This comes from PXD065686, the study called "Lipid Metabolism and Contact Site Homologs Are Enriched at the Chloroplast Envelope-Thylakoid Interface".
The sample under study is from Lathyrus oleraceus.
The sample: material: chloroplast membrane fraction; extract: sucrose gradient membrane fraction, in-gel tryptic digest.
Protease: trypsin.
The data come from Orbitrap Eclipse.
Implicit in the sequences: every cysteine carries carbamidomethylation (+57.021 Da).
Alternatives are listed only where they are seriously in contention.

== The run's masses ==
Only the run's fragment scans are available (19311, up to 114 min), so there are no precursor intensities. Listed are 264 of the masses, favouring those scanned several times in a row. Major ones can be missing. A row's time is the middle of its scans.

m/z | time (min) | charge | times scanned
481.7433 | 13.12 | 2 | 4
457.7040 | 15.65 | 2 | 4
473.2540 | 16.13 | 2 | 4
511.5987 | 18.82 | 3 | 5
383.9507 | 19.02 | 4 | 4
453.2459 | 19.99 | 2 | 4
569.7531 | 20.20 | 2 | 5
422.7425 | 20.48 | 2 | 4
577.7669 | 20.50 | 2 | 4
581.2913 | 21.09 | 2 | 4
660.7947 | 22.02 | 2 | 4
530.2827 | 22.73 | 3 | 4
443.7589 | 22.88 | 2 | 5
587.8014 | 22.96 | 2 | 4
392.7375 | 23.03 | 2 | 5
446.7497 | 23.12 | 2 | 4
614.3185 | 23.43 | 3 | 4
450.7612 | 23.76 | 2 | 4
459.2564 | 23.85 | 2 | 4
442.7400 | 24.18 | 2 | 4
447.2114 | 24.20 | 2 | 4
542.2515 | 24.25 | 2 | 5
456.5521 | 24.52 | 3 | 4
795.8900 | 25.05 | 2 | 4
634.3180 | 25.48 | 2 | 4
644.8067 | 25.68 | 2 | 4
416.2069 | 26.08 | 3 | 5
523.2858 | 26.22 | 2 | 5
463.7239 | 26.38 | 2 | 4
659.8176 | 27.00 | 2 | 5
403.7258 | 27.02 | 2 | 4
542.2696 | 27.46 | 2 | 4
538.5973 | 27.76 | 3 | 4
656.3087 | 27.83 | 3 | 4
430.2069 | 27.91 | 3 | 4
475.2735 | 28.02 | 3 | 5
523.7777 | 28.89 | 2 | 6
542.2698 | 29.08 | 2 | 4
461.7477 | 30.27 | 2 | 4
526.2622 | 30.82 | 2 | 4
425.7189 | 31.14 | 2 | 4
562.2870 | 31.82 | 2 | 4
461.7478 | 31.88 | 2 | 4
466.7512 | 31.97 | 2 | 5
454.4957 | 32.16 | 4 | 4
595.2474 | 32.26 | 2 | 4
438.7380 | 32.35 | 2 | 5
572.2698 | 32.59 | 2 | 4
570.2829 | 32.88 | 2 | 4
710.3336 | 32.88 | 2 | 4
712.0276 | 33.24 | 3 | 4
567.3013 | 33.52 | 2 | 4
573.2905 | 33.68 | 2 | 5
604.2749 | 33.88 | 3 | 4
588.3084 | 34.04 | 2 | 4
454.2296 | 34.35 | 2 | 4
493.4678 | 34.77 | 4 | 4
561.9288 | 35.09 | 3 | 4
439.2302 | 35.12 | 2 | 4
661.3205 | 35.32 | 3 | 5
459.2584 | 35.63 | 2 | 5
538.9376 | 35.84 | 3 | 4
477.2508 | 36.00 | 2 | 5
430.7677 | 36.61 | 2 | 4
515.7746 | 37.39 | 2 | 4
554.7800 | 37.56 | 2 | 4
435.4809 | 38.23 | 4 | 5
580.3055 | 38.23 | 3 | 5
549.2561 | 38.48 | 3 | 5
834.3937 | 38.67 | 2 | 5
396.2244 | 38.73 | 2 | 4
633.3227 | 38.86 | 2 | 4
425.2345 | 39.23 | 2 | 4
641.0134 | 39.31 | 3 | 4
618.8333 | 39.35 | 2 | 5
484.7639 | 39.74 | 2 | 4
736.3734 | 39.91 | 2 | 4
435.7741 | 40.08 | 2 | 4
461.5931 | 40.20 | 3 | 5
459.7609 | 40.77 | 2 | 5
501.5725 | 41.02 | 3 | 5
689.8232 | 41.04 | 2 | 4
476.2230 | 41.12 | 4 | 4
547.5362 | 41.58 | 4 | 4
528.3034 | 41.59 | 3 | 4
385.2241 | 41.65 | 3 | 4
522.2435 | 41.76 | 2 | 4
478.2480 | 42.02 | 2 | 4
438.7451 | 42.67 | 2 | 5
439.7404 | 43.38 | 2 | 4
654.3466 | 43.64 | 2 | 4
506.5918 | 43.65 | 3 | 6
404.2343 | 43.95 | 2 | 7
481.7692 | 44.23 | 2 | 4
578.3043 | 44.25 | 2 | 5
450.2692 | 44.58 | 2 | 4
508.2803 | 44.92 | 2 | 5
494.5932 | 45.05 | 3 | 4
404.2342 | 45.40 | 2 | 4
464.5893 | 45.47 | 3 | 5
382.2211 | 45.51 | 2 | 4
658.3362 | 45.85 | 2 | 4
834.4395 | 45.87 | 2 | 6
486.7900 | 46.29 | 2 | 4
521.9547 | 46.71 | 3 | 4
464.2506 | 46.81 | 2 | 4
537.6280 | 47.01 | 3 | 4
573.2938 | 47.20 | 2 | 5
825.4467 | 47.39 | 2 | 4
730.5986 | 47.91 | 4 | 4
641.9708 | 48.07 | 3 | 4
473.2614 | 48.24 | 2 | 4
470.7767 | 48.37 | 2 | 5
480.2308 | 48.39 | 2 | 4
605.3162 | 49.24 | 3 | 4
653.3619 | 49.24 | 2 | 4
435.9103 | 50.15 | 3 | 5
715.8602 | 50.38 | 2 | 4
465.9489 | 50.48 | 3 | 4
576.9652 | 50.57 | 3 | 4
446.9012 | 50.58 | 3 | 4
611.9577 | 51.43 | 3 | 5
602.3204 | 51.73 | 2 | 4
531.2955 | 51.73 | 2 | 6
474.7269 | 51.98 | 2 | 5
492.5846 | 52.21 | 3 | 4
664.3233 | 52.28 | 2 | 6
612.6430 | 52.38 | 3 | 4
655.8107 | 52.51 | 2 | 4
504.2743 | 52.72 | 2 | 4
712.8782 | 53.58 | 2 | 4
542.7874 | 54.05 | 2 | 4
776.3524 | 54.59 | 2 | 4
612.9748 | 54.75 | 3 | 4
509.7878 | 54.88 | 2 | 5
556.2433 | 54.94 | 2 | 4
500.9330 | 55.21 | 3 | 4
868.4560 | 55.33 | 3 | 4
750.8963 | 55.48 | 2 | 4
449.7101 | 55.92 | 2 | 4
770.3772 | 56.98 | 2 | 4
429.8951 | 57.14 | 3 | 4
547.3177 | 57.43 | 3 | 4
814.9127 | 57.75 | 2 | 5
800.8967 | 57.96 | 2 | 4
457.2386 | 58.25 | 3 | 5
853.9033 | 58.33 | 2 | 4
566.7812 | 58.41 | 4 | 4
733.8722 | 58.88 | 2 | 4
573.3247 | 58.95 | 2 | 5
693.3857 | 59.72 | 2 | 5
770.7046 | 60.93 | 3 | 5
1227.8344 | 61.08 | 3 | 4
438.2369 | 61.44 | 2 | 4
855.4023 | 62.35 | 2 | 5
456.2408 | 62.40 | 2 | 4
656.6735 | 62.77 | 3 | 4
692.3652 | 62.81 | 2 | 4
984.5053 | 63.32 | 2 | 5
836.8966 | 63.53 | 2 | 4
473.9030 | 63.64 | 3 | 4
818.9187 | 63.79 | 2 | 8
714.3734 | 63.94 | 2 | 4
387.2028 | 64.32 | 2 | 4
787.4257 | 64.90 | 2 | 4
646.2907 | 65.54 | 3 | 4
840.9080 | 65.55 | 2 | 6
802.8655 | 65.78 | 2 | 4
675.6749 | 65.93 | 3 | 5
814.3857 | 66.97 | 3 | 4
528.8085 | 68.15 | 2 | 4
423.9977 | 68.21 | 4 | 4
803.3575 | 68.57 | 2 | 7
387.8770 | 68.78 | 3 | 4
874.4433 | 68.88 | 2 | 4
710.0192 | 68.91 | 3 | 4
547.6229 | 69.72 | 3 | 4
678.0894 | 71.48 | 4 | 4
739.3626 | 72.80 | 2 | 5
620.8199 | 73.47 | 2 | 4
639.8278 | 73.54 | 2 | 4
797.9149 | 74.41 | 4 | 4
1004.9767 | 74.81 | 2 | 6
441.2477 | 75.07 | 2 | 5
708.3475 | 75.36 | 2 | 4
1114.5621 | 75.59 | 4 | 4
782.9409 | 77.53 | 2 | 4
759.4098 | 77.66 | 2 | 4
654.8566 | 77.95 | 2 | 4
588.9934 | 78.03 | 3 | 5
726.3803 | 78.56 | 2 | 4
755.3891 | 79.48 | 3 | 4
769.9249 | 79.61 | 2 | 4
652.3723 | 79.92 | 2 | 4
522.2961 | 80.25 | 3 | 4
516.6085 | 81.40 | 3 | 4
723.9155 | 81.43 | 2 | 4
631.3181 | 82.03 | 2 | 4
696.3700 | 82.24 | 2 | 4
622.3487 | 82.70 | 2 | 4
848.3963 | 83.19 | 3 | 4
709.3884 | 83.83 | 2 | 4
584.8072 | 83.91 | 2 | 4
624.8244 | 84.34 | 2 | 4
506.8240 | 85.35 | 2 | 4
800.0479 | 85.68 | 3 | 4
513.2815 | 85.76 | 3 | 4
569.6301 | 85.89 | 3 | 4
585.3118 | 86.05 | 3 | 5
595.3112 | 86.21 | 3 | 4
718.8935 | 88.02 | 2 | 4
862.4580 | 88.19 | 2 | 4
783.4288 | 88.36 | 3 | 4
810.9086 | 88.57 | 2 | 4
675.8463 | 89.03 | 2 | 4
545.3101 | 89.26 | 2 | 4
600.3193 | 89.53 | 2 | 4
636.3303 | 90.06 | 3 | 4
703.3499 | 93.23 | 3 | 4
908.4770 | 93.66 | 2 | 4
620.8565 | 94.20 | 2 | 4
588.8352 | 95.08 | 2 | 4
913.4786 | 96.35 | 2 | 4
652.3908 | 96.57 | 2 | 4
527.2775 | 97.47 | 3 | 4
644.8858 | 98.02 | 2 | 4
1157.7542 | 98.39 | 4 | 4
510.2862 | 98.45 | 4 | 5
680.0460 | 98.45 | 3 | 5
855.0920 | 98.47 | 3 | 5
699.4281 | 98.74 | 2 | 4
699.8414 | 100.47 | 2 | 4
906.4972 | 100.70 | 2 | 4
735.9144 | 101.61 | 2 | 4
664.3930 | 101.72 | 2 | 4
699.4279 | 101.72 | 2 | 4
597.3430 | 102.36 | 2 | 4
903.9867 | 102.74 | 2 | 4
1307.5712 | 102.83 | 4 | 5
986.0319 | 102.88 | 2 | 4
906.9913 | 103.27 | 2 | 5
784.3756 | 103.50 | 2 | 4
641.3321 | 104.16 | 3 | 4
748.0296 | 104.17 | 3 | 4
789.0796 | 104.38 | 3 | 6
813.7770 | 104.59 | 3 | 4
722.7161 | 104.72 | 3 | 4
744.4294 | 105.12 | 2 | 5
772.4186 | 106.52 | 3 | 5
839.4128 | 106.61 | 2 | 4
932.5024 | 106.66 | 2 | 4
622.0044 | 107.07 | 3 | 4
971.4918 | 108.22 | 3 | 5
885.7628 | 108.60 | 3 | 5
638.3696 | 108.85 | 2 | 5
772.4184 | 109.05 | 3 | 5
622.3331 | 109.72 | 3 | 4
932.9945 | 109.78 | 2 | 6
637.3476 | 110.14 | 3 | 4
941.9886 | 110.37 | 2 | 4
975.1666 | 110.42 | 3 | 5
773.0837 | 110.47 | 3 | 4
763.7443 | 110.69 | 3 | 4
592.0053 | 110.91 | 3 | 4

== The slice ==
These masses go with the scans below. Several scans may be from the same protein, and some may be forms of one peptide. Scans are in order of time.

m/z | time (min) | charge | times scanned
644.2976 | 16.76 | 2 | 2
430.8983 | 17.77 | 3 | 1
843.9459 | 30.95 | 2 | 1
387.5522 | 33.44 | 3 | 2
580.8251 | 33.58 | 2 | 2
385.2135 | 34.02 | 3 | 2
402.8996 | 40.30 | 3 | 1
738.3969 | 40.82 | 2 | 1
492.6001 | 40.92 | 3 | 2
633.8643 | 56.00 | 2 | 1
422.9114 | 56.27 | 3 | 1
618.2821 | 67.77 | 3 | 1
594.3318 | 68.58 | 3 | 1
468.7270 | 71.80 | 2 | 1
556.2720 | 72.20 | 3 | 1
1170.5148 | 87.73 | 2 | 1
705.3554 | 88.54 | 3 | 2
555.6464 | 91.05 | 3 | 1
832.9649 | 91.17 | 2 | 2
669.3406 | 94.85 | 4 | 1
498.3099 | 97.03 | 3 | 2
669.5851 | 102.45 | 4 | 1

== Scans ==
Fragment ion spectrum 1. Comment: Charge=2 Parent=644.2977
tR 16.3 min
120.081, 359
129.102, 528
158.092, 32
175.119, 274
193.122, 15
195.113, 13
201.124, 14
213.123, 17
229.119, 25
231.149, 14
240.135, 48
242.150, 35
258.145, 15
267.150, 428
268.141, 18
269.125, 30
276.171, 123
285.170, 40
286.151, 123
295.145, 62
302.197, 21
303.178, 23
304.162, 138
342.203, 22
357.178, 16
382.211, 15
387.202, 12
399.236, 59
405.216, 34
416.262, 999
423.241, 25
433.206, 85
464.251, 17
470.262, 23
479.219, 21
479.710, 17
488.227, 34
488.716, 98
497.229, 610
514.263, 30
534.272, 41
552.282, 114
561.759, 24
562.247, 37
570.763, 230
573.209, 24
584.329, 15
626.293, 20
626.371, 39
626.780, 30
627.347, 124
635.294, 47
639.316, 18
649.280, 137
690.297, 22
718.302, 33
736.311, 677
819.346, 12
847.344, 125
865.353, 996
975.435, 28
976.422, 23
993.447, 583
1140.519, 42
Rank 1: FFKESSEEER
Chance of being right: 99%
Alternative assignments: none
Fragment assignments:
175.12 y1
304.16 y2
433.21 y3
562.25 y4
649.28 y5
736.31 y6
865.35 y7
993.45 y8
497.23 y8^2+
1140.52 y9
570.76 y9^2+
295.15 b2
423.24 b3
552.28 b4
639.32 b5
158.09 y1-NH3
286.15 y2-H2O
718.30 y6-H2O
847.34 y7-H2O
975.44 y8-H2O
976.42 y8-NH3
488.23 y8-H2O^2+
488.72 y8-NH3^2+
561.76 y9-H2O^2+
534.27 b4-H2O
267.15 a2
635.29 prec-H2O^2+
240.14 internal KE-H2O
258.15 internal KE
276.17 internal FK
387.20 internal FKE-H2O
405.22 internal FKE
120.08 Imm-F

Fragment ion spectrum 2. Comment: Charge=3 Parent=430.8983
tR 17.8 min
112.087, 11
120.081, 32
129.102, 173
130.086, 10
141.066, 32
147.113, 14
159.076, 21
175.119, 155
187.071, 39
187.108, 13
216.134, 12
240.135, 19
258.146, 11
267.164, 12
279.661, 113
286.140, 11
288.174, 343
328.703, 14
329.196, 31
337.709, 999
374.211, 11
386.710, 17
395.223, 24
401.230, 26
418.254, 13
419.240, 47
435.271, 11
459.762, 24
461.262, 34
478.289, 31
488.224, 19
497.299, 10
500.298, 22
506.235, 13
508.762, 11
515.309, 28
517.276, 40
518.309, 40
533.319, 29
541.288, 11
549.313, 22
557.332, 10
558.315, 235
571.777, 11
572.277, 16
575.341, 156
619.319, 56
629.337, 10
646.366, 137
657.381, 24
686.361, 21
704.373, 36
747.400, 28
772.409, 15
Rank 1: EKDGSKPNFLR
Chance of being right: 90%
Alternative assignments: none
Fragment assignments:
175.12 y1
435.27 y3
549.31 y4
646.37 y5
459.76 y8^2+
517.28 y9^2+
258.15 b2
629.34 y5-NH3
508.76 y9-NH3^2+
240.14 b2-H2O
112.09 Imm-R-NH3
120.08 Imm-F

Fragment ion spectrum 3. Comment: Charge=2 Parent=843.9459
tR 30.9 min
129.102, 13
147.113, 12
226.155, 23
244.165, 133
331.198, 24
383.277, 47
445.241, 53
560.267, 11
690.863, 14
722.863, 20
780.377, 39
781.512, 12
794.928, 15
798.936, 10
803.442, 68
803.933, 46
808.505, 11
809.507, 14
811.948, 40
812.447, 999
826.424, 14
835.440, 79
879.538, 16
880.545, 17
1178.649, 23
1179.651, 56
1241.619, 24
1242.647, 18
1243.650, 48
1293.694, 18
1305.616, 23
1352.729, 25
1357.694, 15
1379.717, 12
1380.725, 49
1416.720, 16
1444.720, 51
Rank 1: LLRPGGTIAM[+15.9949]TDNSPK
Chance of being right: 99%
Alternative assignments: none
Fragment assignments:
147.11 y1
244.17 y2
331.20 y3
445.24 y4
560.27 y5
383.28 b3
808.51 b8
879.54 b9
1242.65 b12
129.10 y1-H2O
226.16 y2-H2O
1178.65 b12-CH4SO
811.95 prec-CH4SO^2+
835.44 prec-NH3^2+
880.55 b9 isotope

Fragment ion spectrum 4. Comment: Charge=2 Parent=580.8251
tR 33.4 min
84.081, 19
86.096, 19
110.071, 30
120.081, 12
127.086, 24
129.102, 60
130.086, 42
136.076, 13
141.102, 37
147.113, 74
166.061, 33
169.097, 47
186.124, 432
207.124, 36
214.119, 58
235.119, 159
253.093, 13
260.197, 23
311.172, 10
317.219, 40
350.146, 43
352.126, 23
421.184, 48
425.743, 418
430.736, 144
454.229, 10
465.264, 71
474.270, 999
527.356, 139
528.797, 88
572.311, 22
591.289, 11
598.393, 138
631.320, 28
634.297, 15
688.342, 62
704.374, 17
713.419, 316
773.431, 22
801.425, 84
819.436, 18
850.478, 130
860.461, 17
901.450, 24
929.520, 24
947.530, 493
Rank 1: NVPHDAPLGLK
Chance of being right: 99%
Alternative assignments: none
Fragment assignments:
147.11 y1
260.20 y2
317.22 y3
527.36 y5
598.39 y6
713.42 y7
850.48 y8
425.74 y8^2+
947.53 y9
474.27 y9^2+
214.12 b2
311.17 b3
634.30 b6
901.45 b9
129.10 y1-H2O
130.09 y1-NH3
929.52 y9-H2O
465.26 y9-H2O^2+
186.12 a2
572.31 prec-NH3^2+
141.10 internal AP-CO
169.10 internal AP
207.12 internal PH-CO
235.12 internal PH
253.09 internal HD
350.15 internal PHD
421.18 internal PHDA
631.32 internal PHDAPL
84.08 Imm-K-NH3
86.10 Imm-L/I
110.07 Imm-H

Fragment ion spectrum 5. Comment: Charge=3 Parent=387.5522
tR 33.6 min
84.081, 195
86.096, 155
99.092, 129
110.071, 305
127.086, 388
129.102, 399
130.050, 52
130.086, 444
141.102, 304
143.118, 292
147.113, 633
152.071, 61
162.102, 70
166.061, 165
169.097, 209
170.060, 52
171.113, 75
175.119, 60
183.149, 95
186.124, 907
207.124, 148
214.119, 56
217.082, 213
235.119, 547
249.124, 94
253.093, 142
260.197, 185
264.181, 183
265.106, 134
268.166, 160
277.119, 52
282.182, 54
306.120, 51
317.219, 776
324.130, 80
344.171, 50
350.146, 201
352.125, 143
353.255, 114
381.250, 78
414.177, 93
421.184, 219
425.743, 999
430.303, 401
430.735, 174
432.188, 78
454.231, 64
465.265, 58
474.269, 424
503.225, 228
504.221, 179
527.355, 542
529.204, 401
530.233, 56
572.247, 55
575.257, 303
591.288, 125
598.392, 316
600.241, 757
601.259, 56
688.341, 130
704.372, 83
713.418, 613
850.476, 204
Same neutral mass as scan 4, at another charge and at about the same time. Recurring here: that scan's y2, y3, y5, y6, y7, y8, y8^2+ and y9^2+.
Rank 1: NVPHDAPLGLK
Chance of being right: 99%
Alternative assignments: none
Fragment assignments:
147.11 y1
260.20 y2
317.22 y3
430.30 y4
527.36 y5
264.18 y5^2+
598.39 y6
713.42 y7
850.48 y8
425.74 y8^2+
474.27 y9^2+
214.12 b2
129.10 y1-H2O
130.09 y1-NH3
465.27 y9-H2O^2+
186.12 a2
141.10 internal AP-CO
143.12 internal LG-CO
169.10 internal AP
171.11 internal LG
207.12 internal PH-CO
235.12 internal PH
253.09 internal HD
268.17 internal PLG
282.18 internal APL
324.13 internal HDA
350.15 internal PHD
381.25 internal PLGL
421.18 internal PHDA
84.08 Imm-K-NH3
86.10 Imm-L/I
110.07 Imm-H

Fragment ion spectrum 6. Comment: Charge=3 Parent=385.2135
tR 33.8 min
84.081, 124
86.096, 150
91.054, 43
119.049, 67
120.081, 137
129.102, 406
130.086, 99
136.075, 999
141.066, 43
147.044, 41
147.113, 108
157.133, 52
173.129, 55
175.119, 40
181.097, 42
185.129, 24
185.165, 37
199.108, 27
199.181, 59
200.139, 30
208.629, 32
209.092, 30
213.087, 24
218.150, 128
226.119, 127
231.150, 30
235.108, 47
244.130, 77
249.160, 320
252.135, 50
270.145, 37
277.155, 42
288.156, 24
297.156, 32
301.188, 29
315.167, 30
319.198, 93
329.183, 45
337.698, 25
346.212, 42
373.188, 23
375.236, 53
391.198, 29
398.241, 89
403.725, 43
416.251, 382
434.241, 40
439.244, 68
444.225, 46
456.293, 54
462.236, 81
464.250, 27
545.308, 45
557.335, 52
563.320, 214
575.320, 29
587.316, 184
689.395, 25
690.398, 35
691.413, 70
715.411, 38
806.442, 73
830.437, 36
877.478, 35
Rank 1: YLADKFPTAK
Chance of being right: 99%
Alternative assignments: none
Fragment assignments:
147.11 y1
218.15 y2
319.20 y3
416.25 y4
208.63 y4^2+
563.32 y5
691.41 y6
346.21 y6^2+
806.44 y7
403.73 y7^2+
877.48 y8
439.24 y8^2+
277.16 b2
129.10 y1-H2O
130.09 y1-NH3
200.14 y2-H2O
301.19 y3-H2O
398.24 y4-H2O
545.31 y5-H2O
337.70 y6-NH3^2+
249.16 a2
157.13 internal LA-CO
181.10 internal PT-H2O
185.13 internal LA
199.11 internal PT
244.13 internal DK
252.14 internal PTA-H2O
270.15 internal PTA
315.17 internal ADK
391.20 internal DKF
462.24 internal ADKF
84.08 Imm-K-NH3
86.10 Imm-L/I
120.08 Imm-F
136.08 Imm-Y
Probably mixed in: ILPDKPDLSR [z=3] - y1 175.12, y3 375.24, y5 587.32, y6 715.41, y7 830.44

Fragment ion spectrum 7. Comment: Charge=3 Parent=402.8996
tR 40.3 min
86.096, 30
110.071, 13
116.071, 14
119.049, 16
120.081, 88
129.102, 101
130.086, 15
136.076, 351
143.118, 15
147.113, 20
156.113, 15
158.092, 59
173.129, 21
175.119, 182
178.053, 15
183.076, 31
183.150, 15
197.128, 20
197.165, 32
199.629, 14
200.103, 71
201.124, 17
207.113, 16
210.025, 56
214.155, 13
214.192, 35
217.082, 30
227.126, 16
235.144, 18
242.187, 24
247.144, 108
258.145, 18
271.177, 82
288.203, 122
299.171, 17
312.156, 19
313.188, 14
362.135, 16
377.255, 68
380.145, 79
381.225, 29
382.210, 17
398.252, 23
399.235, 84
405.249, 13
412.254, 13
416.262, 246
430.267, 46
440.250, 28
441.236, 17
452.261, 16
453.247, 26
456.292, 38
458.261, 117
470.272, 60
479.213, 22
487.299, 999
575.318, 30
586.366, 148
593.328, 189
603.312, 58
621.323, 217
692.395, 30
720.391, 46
Rank 1: KISEYVAQLR
Chance of being right: 99%
Alternative assignments: none
Fragment assignments:
175.12 y1
288.20 y2
416.26 y3
487.30 y4
586.37 y5
242.19 b2
458.26 b4
621.32 b5
720.39 b6
158.09 y1-NH3
271.18 y2-NH3
398.25 y3-H2O
399.24 y3-NH3
470.27 y4-NH3
440.25 b4-H2O
441.24 b4-NH3
603.31 b5-H2O
214.19 a2
430.27 a4
593.33 a5
692.40 a6
173.13 internal IS-CO
200.10 internal AQ
201.12 internal IS
217.08 internal SE
299.17 internal VAQ
313.19 internal AQL
362.14 internal SEY-H2O
380.15 internal SEY
412.25 internal VAQL
479.21 internal SEYV
86.10 Imm-L/I
136.08 Imm-Y

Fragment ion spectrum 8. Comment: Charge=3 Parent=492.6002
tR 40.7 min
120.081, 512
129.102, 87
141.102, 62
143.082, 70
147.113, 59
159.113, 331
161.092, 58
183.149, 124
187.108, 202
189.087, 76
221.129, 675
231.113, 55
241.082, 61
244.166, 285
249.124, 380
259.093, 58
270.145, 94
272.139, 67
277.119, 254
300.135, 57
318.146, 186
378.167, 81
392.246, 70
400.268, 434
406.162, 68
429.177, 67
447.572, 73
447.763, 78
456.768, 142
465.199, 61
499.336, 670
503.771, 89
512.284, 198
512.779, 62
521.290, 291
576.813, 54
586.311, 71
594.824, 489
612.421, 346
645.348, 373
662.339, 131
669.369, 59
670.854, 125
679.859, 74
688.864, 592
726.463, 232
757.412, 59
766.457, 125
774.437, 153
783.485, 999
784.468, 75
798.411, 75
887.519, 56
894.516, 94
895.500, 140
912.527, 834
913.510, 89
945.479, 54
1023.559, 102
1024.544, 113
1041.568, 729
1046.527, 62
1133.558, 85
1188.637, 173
Rank 1: VSTFEEGNLVRPK
Chance of being right: 99%
Alternative assignments: none
Fragment assignments:
147.11 y1
244.17 y2
400.27 y3
499.34 y4
612.42 y5
726.46 y6
783.49 y7
392.25 y7^2+
912.53 y8
456.77 y8^2+
1041.57 y9
521.29 y9^2+
1188.64 y10
594.82 y10^2+
645.35 y11^2+
688.86 y12^2+
187.11 b2
129.10 y1-H2O
766.46 y7-NH3
894.52 y8-H2O
895.50 y8-NH3
447.76 y8-H2O^2+
1023.56 y9-H2O
1024.54 y9-NH3
512.28 y9-H2O^2+
512.78 y9-NH3^2+
586.31 y10-NH3^2+
679.86 y12-H2O^2+
270.15 b3-H2O
159.11 a2
161.09 internal ST-CO
189.09 internal ST
221.13 internal TF-CO
231.11 internal TF-H2O
241.08 internal EE-H2O
249.12 internal TF
259.09 internal EE
277.12 internal FE
378.17 internal TFE
406.16 internal FEE
465.20 internal STFE
120.08 Imm-F

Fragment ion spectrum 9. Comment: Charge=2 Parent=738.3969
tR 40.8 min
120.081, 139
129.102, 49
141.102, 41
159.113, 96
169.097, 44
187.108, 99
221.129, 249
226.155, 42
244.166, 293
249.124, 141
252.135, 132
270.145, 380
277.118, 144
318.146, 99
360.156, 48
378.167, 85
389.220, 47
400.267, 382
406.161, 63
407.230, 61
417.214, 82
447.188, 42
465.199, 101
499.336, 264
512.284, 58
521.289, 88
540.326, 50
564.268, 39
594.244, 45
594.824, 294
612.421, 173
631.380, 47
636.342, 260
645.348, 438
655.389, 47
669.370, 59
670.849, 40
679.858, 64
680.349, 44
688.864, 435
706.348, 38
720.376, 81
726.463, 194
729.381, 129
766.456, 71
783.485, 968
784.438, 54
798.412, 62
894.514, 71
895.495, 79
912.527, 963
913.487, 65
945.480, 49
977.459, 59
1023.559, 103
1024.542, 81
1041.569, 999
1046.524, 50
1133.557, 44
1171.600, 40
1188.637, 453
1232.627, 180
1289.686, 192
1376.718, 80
The same neutral mass as scan 8, in a different charge state and at about the same time. Shared peaks include scan 8's y7, y8, y9, y9^2+, y10, y10^2+, y11^2+ and y12^2+.
Rank 1: VSTFEEGNLVRPK
Chance of being right: 99%
Alternative assignments: none
Fragment assignments:
244.17 y2
400.27 y3
499.34 y4
612.42 y5
726.46 y6
783.49 y7
912.53 y8
1041.57 y9
521.29 y9^2+
1188.64 y10
594.82 y10^2+
1289.69 y11
645.35 y11^2+
1376.72 y12
688.86 y12^2+
187.11 b2
564.27 b5
977.46 b9
1232.63 b11
129.10 y1-H2O
226.16 y2-H2O
766.46 y7-NH3
894.51 y8-H2O
895.50 y8-NH3
1023.56 y9-H2O
1024.54 y9-NH3
512.28 y9-H2O^2+
636.34 y11-H2O^2+
679.86 y12-H2O^2+
680.35 y12-NH3^2+
169.10 b2-H2O
270.15 b3-H2O
417.21 b4-H2O
159.11 a2
221.13 internal TF-CO
249.12 internal TF
277.12 internal FE
360.16 internal TFE-H2O
378.17 internal TFE
406.16 internal FEE
465.20 internal STFE
120.08 Imm-F

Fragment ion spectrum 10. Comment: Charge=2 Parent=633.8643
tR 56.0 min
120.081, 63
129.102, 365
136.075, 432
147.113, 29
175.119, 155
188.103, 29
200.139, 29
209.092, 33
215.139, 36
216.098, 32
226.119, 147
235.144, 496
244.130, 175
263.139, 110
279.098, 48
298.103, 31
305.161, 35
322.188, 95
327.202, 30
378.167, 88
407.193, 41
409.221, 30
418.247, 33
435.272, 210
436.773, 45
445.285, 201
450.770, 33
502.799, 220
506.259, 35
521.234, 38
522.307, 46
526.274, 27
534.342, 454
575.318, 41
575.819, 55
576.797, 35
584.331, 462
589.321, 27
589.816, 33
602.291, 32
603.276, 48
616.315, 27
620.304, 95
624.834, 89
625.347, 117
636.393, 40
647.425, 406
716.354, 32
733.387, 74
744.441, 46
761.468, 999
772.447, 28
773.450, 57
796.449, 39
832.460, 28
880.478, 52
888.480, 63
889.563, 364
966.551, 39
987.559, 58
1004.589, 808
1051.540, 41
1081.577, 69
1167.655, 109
Rank 1: VYDKNIVLFR
Chance of being right: 99%
Alternative assignments: none
Fragment assignments:
175.12 y1
322.19 y2
435.27 y3
534.34 y4
647.43 y5
761.47 y6
889.56 y7
445.29 y7^2+
1004.59 y8
502.80 y8^2+
1167.66 y9
584.33 y9^2+
263.14 b2
378.17 b3
506.26 b4
620.30 b5
733.39 b6
832.46 b7
305.16 y2-NH3
418.25 y3-NH3
744.44 y6-NH3
436.77 y7-NH3^2+
987.56 y8-NH3
575.82 y9-NH3^2+
602.29 b5-H2O
603.28 b5-NH3
235.14 a2
625.35 prec-NH3^2+
244.13 internal DK
279.10 internal YD
327.20 internal NIV
407.19 internal YDK
521.23 internal YDKN
120.08 Imm-F
136.08 Imm-Y

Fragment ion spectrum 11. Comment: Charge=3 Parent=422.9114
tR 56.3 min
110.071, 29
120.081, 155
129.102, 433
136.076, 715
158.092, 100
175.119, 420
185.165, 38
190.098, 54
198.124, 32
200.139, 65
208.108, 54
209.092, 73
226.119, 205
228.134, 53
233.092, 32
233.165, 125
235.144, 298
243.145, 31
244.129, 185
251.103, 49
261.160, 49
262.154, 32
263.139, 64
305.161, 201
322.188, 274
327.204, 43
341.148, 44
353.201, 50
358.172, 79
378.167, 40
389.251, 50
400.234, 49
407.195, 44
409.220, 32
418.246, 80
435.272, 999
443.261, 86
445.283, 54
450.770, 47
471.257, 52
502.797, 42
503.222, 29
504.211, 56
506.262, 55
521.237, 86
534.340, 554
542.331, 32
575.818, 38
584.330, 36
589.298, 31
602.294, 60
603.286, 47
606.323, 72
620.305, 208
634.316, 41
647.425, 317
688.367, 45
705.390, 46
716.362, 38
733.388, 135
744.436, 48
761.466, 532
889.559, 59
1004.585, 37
Same neutral mass as scan 10, in a different charge state and at about the same time. The peaks in common include scan 10's y4, y5, y6, y7, y7^2+, y8, y8^2+ and y9^2+.
Rank 1: VYDKNIVLFR
Chance of being right: 99%
Alternative assignments: none
Fragment assignments:
175.12 y1
322.19 y2
435.27 y3
534.34 y4
647.43 y5
761.47 y6
889.56 y7
445.28 y7^2+
1004.59 y8
502.80 y8^2+
584.33 y9^2+
263.14 b2
378.17 b3
506.26 b4
620.31 b5
733.39 b6
158.09 y1-NH3
305.16 y2-NH3
418.25 y3-NH3
744.44 y6-NH3
575.82 y9-NH3^2+
602.29 b5-H2O
716.36 b6-NH3
235.14 a2
705.39 a6
200.14 internal NI-CO
228.13 internal NI
233.17 internal LF-CO
243.15 internal KN
244.13 internal DK
261.16 internal LF
327.20 internal NIV
358.17 internal DKN
407.20 internal YDK
471.26 internal DKNI
521.24 internal YDKN
120.08 Imm-F
136.08 Imm-Y

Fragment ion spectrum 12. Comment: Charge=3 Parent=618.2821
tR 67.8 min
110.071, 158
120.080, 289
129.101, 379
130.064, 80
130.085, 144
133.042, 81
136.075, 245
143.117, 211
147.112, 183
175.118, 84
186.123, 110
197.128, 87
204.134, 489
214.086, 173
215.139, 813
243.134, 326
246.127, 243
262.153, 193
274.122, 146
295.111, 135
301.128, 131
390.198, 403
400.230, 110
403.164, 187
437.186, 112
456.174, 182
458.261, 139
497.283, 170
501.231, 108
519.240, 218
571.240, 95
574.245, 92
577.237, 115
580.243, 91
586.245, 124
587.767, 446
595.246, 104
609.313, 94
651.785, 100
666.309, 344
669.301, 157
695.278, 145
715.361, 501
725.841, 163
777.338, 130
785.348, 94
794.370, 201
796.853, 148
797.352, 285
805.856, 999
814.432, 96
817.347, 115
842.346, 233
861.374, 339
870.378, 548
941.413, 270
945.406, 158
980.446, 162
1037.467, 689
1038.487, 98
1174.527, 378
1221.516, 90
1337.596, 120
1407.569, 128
Rank 1: LECLYHGWQFEGEGK
Chance of being right: 99%
Alternative assignments: none
Fragment assignments:
147.11 y1
204.13 y2
390.20 y4
519.24 y5
666.31 y6
794.37 y7
980.45 y8
1037.47 y9
1174.53 y10
587.77 y10^2+
1337.60 y11
669.30 y11^2+
725.84 y12^2+
805.86 y13^2+
870.38 y14^2+
243.13 b2
403.16 b3
129.10 y1-H2O
130.09 y1-NH3
186.12 y2-H2O
501.23 y5-H2O
777.34 y7-NH3
796.85 y13-H2O^2+
861.37 y14-H2O^2+
215.14 a2
246.13 internal CL-CO
274.12 internal CL
301.13 internal YH
437.19 internal CLY
574.25 internal CLYH
110.07 Imm-H
120.08 Imm-F
133.04 Imm-C(cam)
136.08 Imm-Y

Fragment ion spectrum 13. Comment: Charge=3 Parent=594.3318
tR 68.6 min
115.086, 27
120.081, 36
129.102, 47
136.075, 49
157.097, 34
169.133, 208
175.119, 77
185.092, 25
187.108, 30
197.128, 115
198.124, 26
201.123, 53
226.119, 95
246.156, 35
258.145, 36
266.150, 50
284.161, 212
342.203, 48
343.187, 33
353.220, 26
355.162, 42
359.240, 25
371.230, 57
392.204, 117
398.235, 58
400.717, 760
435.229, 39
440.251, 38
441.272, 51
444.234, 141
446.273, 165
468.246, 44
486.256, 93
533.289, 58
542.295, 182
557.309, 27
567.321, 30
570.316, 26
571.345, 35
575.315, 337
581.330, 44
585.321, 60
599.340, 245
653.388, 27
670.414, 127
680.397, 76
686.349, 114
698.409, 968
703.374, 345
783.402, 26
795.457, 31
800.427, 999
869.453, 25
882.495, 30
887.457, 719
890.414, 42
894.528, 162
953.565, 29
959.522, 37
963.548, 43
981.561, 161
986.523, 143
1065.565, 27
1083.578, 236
Rank 1: KELDLVPVSPQESLAR
Chance of being right: 99%
Alternative assignments: none
Fragment assignments:
175.12 y1
246.16 y2
359.24 y3
446.27 y4
575.32 y5
703.37 y6
800.43 y7
400.72 y7^2+
887.46 y8
444.23 y8^2+
986.52 y9
1083.58 y10
542.30 y10^2+
258.15 b2
371.23 b3
486.26 b4
599.34 b5
698.41 b6
795.46 b7
398.24 b7^2+
894.53 b8
981.56 b9
557.31 y5-H2O
686.35 y6-NH3
343.19 y6-H2O^2+
783.40 y7-NH3
392.20 y7-NH3^2+
869.45 y8-H2O
435.23 y8-H2O^2+
1065.57 y10-H2O
533.29 y10-H2O^2+
353.22 b3-H2O
468.25 b4-H2O
581.33 b5-H2O
680.40 b6-H2O
963.55 b9-H2O
571.35 a5
670.41 a6
953.57 a9
157.10 internal SP-CO
169.13 internal VP-CO
185.09 internal SP
187.11 internal VS
197.13 internal VP
198.12 internal PQ-CO
201.12 internal SL
226.12 internal PQ
266.15 internal PVS-H2O
284.16 internal PVS
342.20 internal LDL
355.16 internal PQE
441.27 internal LDLV

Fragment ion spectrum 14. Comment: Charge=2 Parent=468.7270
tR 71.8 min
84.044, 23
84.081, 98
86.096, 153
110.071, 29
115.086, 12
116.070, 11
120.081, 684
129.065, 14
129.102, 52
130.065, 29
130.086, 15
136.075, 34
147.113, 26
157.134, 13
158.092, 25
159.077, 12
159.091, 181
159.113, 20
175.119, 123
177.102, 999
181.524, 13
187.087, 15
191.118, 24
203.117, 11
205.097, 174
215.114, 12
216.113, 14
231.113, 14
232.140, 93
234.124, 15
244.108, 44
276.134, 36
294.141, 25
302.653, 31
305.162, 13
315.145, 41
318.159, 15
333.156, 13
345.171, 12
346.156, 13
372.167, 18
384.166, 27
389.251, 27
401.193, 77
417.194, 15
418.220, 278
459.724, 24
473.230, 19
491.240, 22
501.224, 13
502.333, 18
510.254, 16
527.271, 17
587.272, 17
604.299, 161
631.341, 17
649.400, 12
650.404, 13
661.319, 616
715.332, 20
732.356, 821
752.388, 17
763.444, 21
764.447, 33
Rank 1: GFAGWWGR
Chance of being right: 99%
Alternative assignments: none
Fragment assignments:
175.12 y1
232.14 y2
418.22 y3
604.30 y4
302.65 y4^2+
661.32 y5
732.36 y6
205.10 b2
276.13 b3
333.16 b4
158.09 y1-NH3
215.11 y2-NH3
401.19 y3-NH3
587.27 y4-NH3
294.14 y4-NH3^2+
715.33 y6-NH3
187.09 b2-H2O
315.15 b4-H2O
501.22 b5-H2O
177.10 a2
305.16 a4
459.72 prec-H2O^2+
129.07 internal AG
216.11 internal GW-CO
244.11 internal GW
120.08 Imm-F
159.09 Imm-W

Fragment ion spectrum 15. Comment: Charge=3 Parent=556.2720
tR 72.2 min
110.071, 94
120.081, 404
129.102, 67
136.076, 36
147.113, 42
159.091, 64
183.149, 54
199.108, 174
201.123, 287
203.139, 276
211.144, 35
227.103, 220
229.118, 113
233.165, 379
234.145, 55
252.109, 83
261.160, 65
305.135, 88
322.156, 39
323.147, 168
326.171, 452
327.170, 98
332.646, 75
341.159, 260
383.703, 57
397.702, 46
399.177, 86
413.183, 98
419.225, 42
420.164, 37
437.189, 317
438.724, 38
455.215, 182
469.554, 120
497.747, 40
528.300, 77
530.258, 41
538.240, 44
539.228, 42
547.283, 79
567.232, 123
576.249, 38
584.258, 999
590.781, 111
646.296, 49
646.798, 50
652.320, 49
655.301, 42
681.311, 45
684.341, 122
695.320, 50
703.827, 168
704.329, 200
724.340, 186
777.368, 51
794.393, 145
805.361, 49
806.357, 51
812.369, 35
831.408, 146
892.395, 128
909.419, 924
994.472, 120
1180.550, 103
Rank 1: LFPEWYFHQNASK
Chance of being right: 99%
Alternative assignments: none
Fragment assignments:
147.11 y1
234.15 y2
419.23 y4
547.28 y5
684.34 y6
831.41 y7
994.47 y8
1180.55 y9
590.78 y9^2+
655.30 y10^2+
703.83 y11^2+
469.55 y11^3+
777.37 y12^2+
261.16 b2
129.10 y1-H2O
530.26 y5-NH3
646.30 y10-H2O^2+
695.32 y11-NH3^2+
233.17 a2
413.18 internal PEW
576.25 internal PEWY
110.07 Imm-H
120.08 Imm-F
136.08 Imm-Y
159.09 Imm-W
646.80 y10-H2O^2+ isotope
704.33 y11^2+ isotope

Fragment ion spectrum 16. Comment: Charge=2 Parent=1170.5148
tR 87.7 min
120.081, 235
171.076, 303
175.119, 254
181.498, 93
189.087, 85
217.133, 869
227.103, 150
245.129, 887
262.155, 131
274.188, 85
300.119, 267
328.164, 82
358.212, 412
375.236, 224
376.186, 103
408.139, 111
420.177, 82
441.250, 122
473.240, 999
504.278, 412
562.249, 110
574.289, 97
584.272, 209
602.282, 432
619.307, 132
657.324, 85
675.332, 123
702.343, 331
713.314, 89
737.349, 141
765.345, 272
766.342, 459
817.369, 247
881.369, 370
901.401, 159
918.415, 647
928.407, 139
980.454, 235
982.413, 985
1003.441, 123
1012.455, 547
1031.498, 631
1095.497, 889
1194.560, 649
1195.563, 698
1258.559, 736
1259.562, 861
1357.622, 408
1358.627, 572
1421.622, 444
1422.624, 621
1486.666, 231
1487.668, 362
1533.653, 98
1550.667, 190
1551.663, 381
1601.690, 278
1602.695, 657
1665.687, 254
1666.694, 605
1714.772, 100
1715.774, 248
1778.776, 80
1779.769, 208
Rank 1: STEPFLDEYYLTDM[+15.9949]DETVR
Chance of being right: 99%
Alternative assignments: none
Fragment assignments:
175.12 y1
274.19 y2
375.24 y3
504.28 y4
619.31 y5
766.34 y6
881.37 y7
982.41 y8
1095.50 y9
1258.56 y10
1421.62 y11
1550.67 y12
1665.69 y13
1778.78 y14
189.09 b2
562.25 b5
675.33 b6
1358.63 b11
358.21 y3-NH3
602.28 y5-NH3
702.34 y6-CH4SO
817.37 y7-CH4SO
918.42 y8-CH4SO
1031.50 y9-CH4SO
1194.56 y10-CH4SO
1357.62 y11-CH4SO
1486.67 y12-CH4SO
1533.65 y12-NH3
1601.69 y13-CH4SO
1714.77 y14-CH4SO
1003.44 y16-NH3^2+
171.08 b2-H2O
300.12 b3-H2O
657.32 b6-H2O
901.40 b8-H2O
376.19 internal FLD
408.14 internal DEY
473.24 internal PFLD
765.35 internal PFLDEY
120.08 Imm-F
1195.56 y10-CH4SO isotope
1259.56 y10 isotope
1422.62 y11 isotope
1487.67 y12-CH4SO isotope

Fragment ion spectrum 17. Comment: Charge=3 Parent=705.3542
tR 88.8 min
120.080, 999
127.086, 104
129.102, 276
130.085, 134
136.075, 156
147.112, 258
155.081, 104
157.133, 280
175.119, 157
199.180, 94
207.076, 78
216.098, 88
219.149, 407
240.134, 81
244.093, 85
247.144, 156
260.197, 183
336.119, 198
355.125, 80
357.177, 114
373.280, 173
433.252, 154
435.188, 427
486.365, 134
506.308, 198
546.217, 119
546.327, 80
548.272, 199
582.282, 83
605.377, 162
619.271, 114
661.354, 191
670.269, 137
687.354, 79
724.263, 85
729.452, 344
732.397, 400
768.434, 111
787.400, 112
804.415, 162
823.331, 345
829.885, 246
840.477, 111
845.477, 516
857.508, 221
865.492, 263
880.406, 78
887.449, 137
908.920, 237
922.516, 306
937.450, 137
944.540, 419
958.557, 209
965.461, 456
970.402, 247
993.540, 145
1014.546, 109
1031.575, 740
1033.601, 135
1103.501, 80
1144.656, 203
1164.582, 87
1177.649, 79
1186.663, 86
Rank 1: VFEQDM[+15.9949]GFLSSQNEILLK
Chance of being right: 99%
Alternative assignments: none
Fragment assignments:
147.11 y1
260.20 y2
373.28 y3
486.37 y4
729.45 y6
857.51 y7
944.54 y8
1031.58 y9
1144.66 y10
247.14 b2
619.27 b5
823.33 b7
970.40 b8
129.10 y1-H2O
130.09 y1-NH3
840.48 y7-NH3
1014.55 y9-NH3
219.15 a2
216.10 internal SQ
244.09 internal QD
357.18 internal NEI
120.08 Imm-F

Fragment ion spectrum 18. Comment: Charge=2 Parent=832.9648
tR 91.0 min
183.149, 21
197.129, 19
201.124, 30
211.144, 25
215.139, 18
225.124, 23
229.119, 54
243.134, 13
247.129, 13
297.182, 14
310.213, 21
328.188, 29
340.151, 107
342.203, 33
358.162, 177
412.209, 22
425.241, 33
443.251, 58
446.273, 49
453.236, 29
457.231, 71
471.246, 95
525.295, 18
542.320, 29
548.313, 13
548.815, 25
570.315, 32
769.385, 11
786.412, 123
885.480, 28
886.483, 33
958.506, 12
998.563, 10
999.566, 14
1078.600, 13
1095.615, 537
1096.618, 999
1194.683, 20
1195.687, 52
Rank 1: ELDLVPIVPQDSIAR
Chance of being right: 99%
Alternative assignments: none
Fragment assignments:
446.27 y4
786.41 y7
885.48 y8
998.56 y9
1095.62 y10
548.31 y10^2+
1194.68 y11
243.13 b2
358.16 b3
471.25 b4
570.32 b5
769.39 y7-NH3
1078.60 y10-NH3
225.12 b2-H2O
340.15 b3-H2O
453.24 b4-H2O
215.14 a2
443.25 a4
542.32 a5
183.15 internal PI-CO
197.13 internal VP
201.12 internal SI
211.14 internal PI
229.12 internal LD
310.21 internal LVP
328.19 internal DLV
342.20 internal LDL
425.24 internal DLVP

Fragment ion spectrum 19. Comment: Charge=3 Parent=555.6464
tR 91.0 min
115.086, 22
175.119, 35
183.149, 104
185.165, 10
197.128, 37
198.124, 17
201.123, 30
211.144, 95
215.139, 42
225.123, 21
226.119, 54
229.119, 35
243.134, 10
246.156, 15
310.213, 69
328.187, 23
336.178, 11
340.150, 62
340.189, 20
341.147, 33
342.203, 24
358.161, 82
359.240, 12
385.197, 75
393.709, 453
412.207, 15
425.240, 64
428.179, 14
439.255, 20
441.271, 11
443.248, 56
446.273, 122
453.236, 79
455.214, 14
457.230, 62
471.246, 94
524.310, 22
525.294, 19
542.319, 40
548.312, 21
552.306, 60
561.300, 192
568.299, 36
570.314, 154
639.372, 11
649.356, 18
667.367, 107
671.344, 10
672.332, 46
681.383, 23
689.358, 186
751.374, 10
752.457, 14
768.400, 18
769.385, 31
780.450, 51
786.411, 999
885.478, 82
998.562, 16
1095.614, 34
The same neutral mass as scan 18, in a different charge state and at about the same time. Recurring here: scan 18's b4, b5, y4, y7, y8, y9, y10 and y10^2+.
Rank 1: ELDLVPIVPQDSIAR
Chance of being right: 99%
Alternative assignments: none
Fragment assignments:
175.12 y1
246.16 y2
359.24 y3
446.27 y4
561.30 y5
689.36 y6
786.41 y7
393.71 y7^2+
885.48 y8
443.25 y8^2+
998.56 y9
1095.61 y10
548.31 y10^2+
243.13 b2
358.16 b3
471.25 b4
570.31 b5
667.37 b6
780.45 b7
671.34 y6-H2O
672.33 y6-NH3
336.18 y6-H2O^2+
768.40 y7-H2O
769.39 y7-NH3
385.20 y7-NH3^2+
225.12 b2-H2O
340.15 b3-H2O
453.24 b4-H2O
552.31 b5-H2O
649.36 b6-H2O
215.14 a2
542.32 a5
639.37 a6
752.46 a7
183.15 internal PI-CO
197.13 internal VP
198.12 internal PQ-CO
201.12 internal SI
211.14 internal PI
226.12 internal PQ
229.12 internal LD
310.21 internal LVP
328.19 internal DLV
341.15 internal PQD
342.20 internal LDL
425.24 internal DLVP
428.18 internal PQDS
441.27 internal LDLV

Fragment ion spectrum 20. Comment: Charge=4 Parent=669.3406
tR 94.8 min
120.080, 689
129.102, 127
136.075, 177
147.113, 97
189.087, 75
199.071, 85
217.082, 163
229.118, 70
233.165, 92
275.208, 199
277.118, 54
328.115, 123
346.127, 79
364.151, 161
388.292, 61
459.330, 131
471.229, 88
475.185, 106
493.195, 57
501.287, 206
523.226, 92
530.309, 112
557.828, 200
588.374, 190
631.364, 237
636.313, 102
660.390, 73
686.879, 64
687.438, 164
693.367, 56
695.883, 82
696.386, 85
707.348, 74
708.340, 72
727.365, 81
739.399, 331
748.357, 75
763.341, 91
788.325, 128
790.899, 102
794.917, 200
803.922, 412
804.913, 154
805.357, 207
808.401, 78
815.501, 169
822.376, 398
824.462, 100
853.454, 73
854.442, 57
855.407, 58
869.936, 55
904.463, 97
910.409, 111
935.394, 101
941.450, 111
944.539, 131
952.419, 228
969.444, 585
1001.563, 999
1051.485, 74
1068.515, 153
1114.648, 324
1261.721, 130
Rank 1: NGDVHLADFVESEFLGEQVEAIKK
Chance of being right: 99%
Alternative assignments: none
Fragment assignments:
147.11 y1
275.21 y2
388.29 y3
459.33 y4
588.37 y5
687.44 y6
815.50 y7
944.54 y8
1001.56 y9
501.29 y9^2+
1114.65 y10
557.83 y10^2+
1261.72 y11
631.36 y11^2+
695.88 y12^2+
739.40 y13^2+
803.92 y14^2+
853.45 y15^2+
523.23 b5
636.31 b6
707.35 b7
822.38 b8
969.44 b9
1068.52 b10
129.10 y1-H2O
686.88 y12-H2O^2+
794.92 y14-H2O^2+
952.42 b9-NH3
1051.49 b10-NH3
941.45 a9
189.09 internal ES-CO
199.07 internal ES-H2O
217.08 internal ES
229.12 internal VE
277.12 internal EF
328.12 internal ESE-H2O
346.13 internal ESE
364.15 internal SEF
493.20 internal ESEF
120.08 Imm-F
696.39 y12^2+ isotope
Probably mixed in: RPIYYDEGTRPM[+15.9949]LYDEGLEITK [z=4] - b4 530.31, y6 660.39, b6 808.40, y8 904.46

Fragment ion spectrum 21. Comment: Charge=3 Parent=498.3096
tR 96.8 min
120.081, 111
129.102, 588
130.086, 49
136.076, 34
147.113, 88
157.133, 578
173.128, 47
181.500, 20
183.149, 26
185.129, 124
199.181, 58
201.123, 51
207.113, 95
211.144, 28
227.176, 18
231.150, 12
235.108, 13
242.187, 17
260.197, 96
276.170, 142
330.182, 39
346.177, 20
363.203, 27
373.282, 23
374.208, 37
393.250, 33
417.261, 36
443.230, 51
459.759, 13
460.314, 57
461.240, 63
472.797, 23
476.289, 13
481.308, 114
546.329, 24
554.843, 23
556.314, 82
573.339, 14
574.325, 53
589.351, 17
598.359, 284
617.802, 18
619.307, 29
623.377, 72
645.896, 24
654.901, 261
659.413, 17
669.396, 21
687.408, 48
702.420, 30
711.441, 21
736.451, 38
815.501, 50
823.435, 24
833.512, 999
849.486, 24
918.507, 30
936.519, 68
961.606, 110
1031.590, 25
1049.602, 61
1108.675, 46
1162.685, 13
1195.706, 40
Rank 1: ALISFKPLYSILK
Chance of being right: 99%
Alternative assignments: none
Fragment assignments:
147.11 y1
260.20 y2
373.28 y3
460.31 y4
623.38 y5
833.51 y7
417.26 y7^2+
961.61 y8
481.31 y8^2+
1108.68 y9
554.84 y9^2+
1195.71 y10
598.36 y10^2+
654.90 y11^2+
711.44 y12^2+
185.13 b2
129.10 y1-H2O
130.09 y1-NH3
242.19 y2-H2O
815.50 y7-H2O
472.80 y8-NH3^2+
546.33 y9-NH3^2+
589.35 y10-H2O^2+
645.90 y11-H2O^2+
157.13 a2
173.13 internal IS-CO
183.15 internal PL-CO
199.18 internal LI-CO
201.12 internal IS
207.11 internal SF-CO
211.14 internal PL
227.18 internal LI
235.11 internal SF
276.17 internal FK
363.20 internal SFK
374.21 internal PLY
461.24 internal PLYS
476.29 internal ISFK
574.33 internal PLYSI
687.41 internal PLYSIL
120.08 Imm-F
136.08 Imm-Y

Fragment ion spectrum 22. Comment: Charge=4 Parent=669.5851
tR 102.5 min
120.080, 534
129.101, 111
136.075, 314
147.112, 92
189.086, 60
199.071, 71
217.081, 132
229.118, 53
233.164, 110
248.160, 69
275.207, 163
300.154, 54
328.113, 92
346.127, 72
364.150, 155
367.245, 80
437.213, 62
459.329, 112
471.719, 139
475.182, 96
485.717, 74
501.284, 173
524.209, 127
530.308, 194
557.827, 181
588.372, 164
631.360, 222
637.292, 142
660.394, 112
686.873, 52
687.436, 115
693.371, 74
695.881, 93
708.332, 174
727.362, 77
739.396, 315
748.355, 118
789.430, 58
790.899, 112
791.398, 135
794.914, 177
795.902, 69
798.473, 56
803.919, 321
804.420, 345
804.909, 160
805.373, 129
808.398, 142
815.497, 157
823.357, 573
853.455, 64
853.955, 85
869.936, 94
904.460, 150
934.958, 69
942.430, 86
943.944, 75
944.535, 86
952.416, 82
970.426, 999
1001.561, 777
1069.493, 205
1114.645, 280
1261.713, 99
Compared with scan 20, this peptide measures about 0.98 Da heavier. Recurring here: that scan's y10, y10^2+, y11, y11^2+, y12^2+, y13^2+, y14^2+ and y15^2+. Shifted by that mass: that scan's b5 to 524.21, b6 to 637.29, b7 to 708.33, b8 to 823.36, b9 to 970.43.
Rank 1: N[+0.9840]GDVHLADFVESEFLGEQVEAIKK
Chance of being right: 95%
Alternative assignments: none
Fragment assignments:
147.11 y1
275.21 y2
459.33 y4
588.37 y5
687.44 y6
815.50 y7
944.54 y8
1001.56 y9
501.28 y9^2+
1114.65 y10
557.83 y10^2+
1261.71 y11
631.36 y11^2+
695.88 y12^2+
739.40 y13^2+
803.92 y14^2+
853.46 y15^2+
524.21 b5
637.29 b6
708.33 b7
823.36 b8
970.43 b9
485.72 b9^2+
1069.49 b10
129.10 y1-H2O
798.47 y7-NH3
686.87 y12-H2O^2+
794.91 y14-H2O^2+
952.42 b9-H2O
942.43 a9
189.09 internal ES-CO
199.07 internal ES-H2O
217.08 internal ES
229.12 internal VE
300.15 internal LAD
328.11 internal ESE-H2O
346.13 internal ESE
364.15 internal SEF
437.21 internal HLAD
120.08 Imm-F
804.42 y14^2+ isotope
853.96 y15^2+ isotope

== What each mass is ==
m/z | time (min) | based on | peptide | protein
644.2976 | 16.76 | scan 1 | FFKESSEEER | Ferritin (A0A9D4YB96)
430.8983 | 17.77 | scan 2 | EKDGSKPNFLR | TIC55
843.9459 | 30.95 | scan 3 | LLRPGGTIAM[+15.9949]TDNSPK | Methyltransferase domain-containing protein (A0A9D4VQQ2)
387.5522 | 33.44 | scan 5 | NVPHDAPLGLK | TIC55
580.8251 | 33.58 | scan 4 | NVPHDAPLGLK | TIC55
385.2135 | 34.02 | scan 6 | YLADKFPTAK | Methyltransferase domain-containing protein (A0A9D4VQQ2)
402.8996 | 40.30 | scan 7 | KISEYVAQLR | Ferritin (A0A9D4YB96)
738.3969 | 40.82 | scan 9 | VSTFEEGNLVRPK | Methyltransferase domain-containing protein (A0A9D4VQQ2)
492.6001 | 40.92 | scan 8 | VSTFEEGNLVRPK | Methyltransferase domain-containing protein (A0A9D4VQQ2)
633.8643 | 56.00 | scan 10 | VYDKNIVLFR | TIC55
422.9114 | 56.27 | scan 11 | VYDKNIVLFR | TIC55
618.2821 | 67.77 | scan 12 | LECLYHGWQFEGEGK | TIC55
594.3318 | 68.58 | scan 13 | KELDLVPVSPQESLAR | a variant or close relative of Ferritin (A0A9D4YB96)
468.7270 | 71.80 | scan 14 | GFAGWWGR | TIC55
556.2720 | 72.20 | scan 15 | LFPEWYFHQNASK | TIC55
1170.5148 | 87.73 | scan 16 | STEPFLDEYYLTDM[+15.9949]DETVR | Methyltransferase domain-containing protein (A0A9D4VQQ2)
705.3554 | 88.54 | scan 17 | VFEQDM[+15.9949]GFLSSQNEILLK | TIC55
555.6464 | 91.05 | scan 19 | ELDLVPIVPQDSIAR | Ferritin (A0A9D4YB96)
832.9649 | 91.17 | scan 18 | ELDLVPIVPQDSIAR | Ferritin (A0A9D4YB96)
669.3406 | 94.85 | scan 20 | NGDVHLADFVESEFLGEQVEAIKK | a variant or close relative of Ferritin (A0A9D4YB96)
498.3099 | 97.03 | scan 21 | ALISFKPLYSILK | Methyltransferase domain-containing protein (A0A9D4VQQ2)
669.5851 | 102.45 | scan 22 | N[+0.9840]GDVHLADFVESEFLGEQVEAIKK | a variant or close relative of Ferritin (A0A9D4YB96)

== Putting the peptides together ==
- Scans 1, 7, 13, 18, 19, 20 and 22: 5 peptides of Ferritin (KIW84_021040, A0A9D4YB96) or of its close relatives.
- Scans 2, 4, 5, 10, 11, 12, 14, 15 and 17: 7 peptides of Protein TIC 55, chloroplastic (TIC55, O49931). These scans cover residues 111-131, 161-175, 288-306 and 360-390 of its 553 residues.
- Scans 3, 6, 8, 9, 16 and 21: 5 peptides of Methyltransferase domain-containing protein (KIW84_073689, A0A9D4VQQ2). These scans cover residues 48-60, 73-85, 215-224, 296-311 and 328-346 of its 371 residues.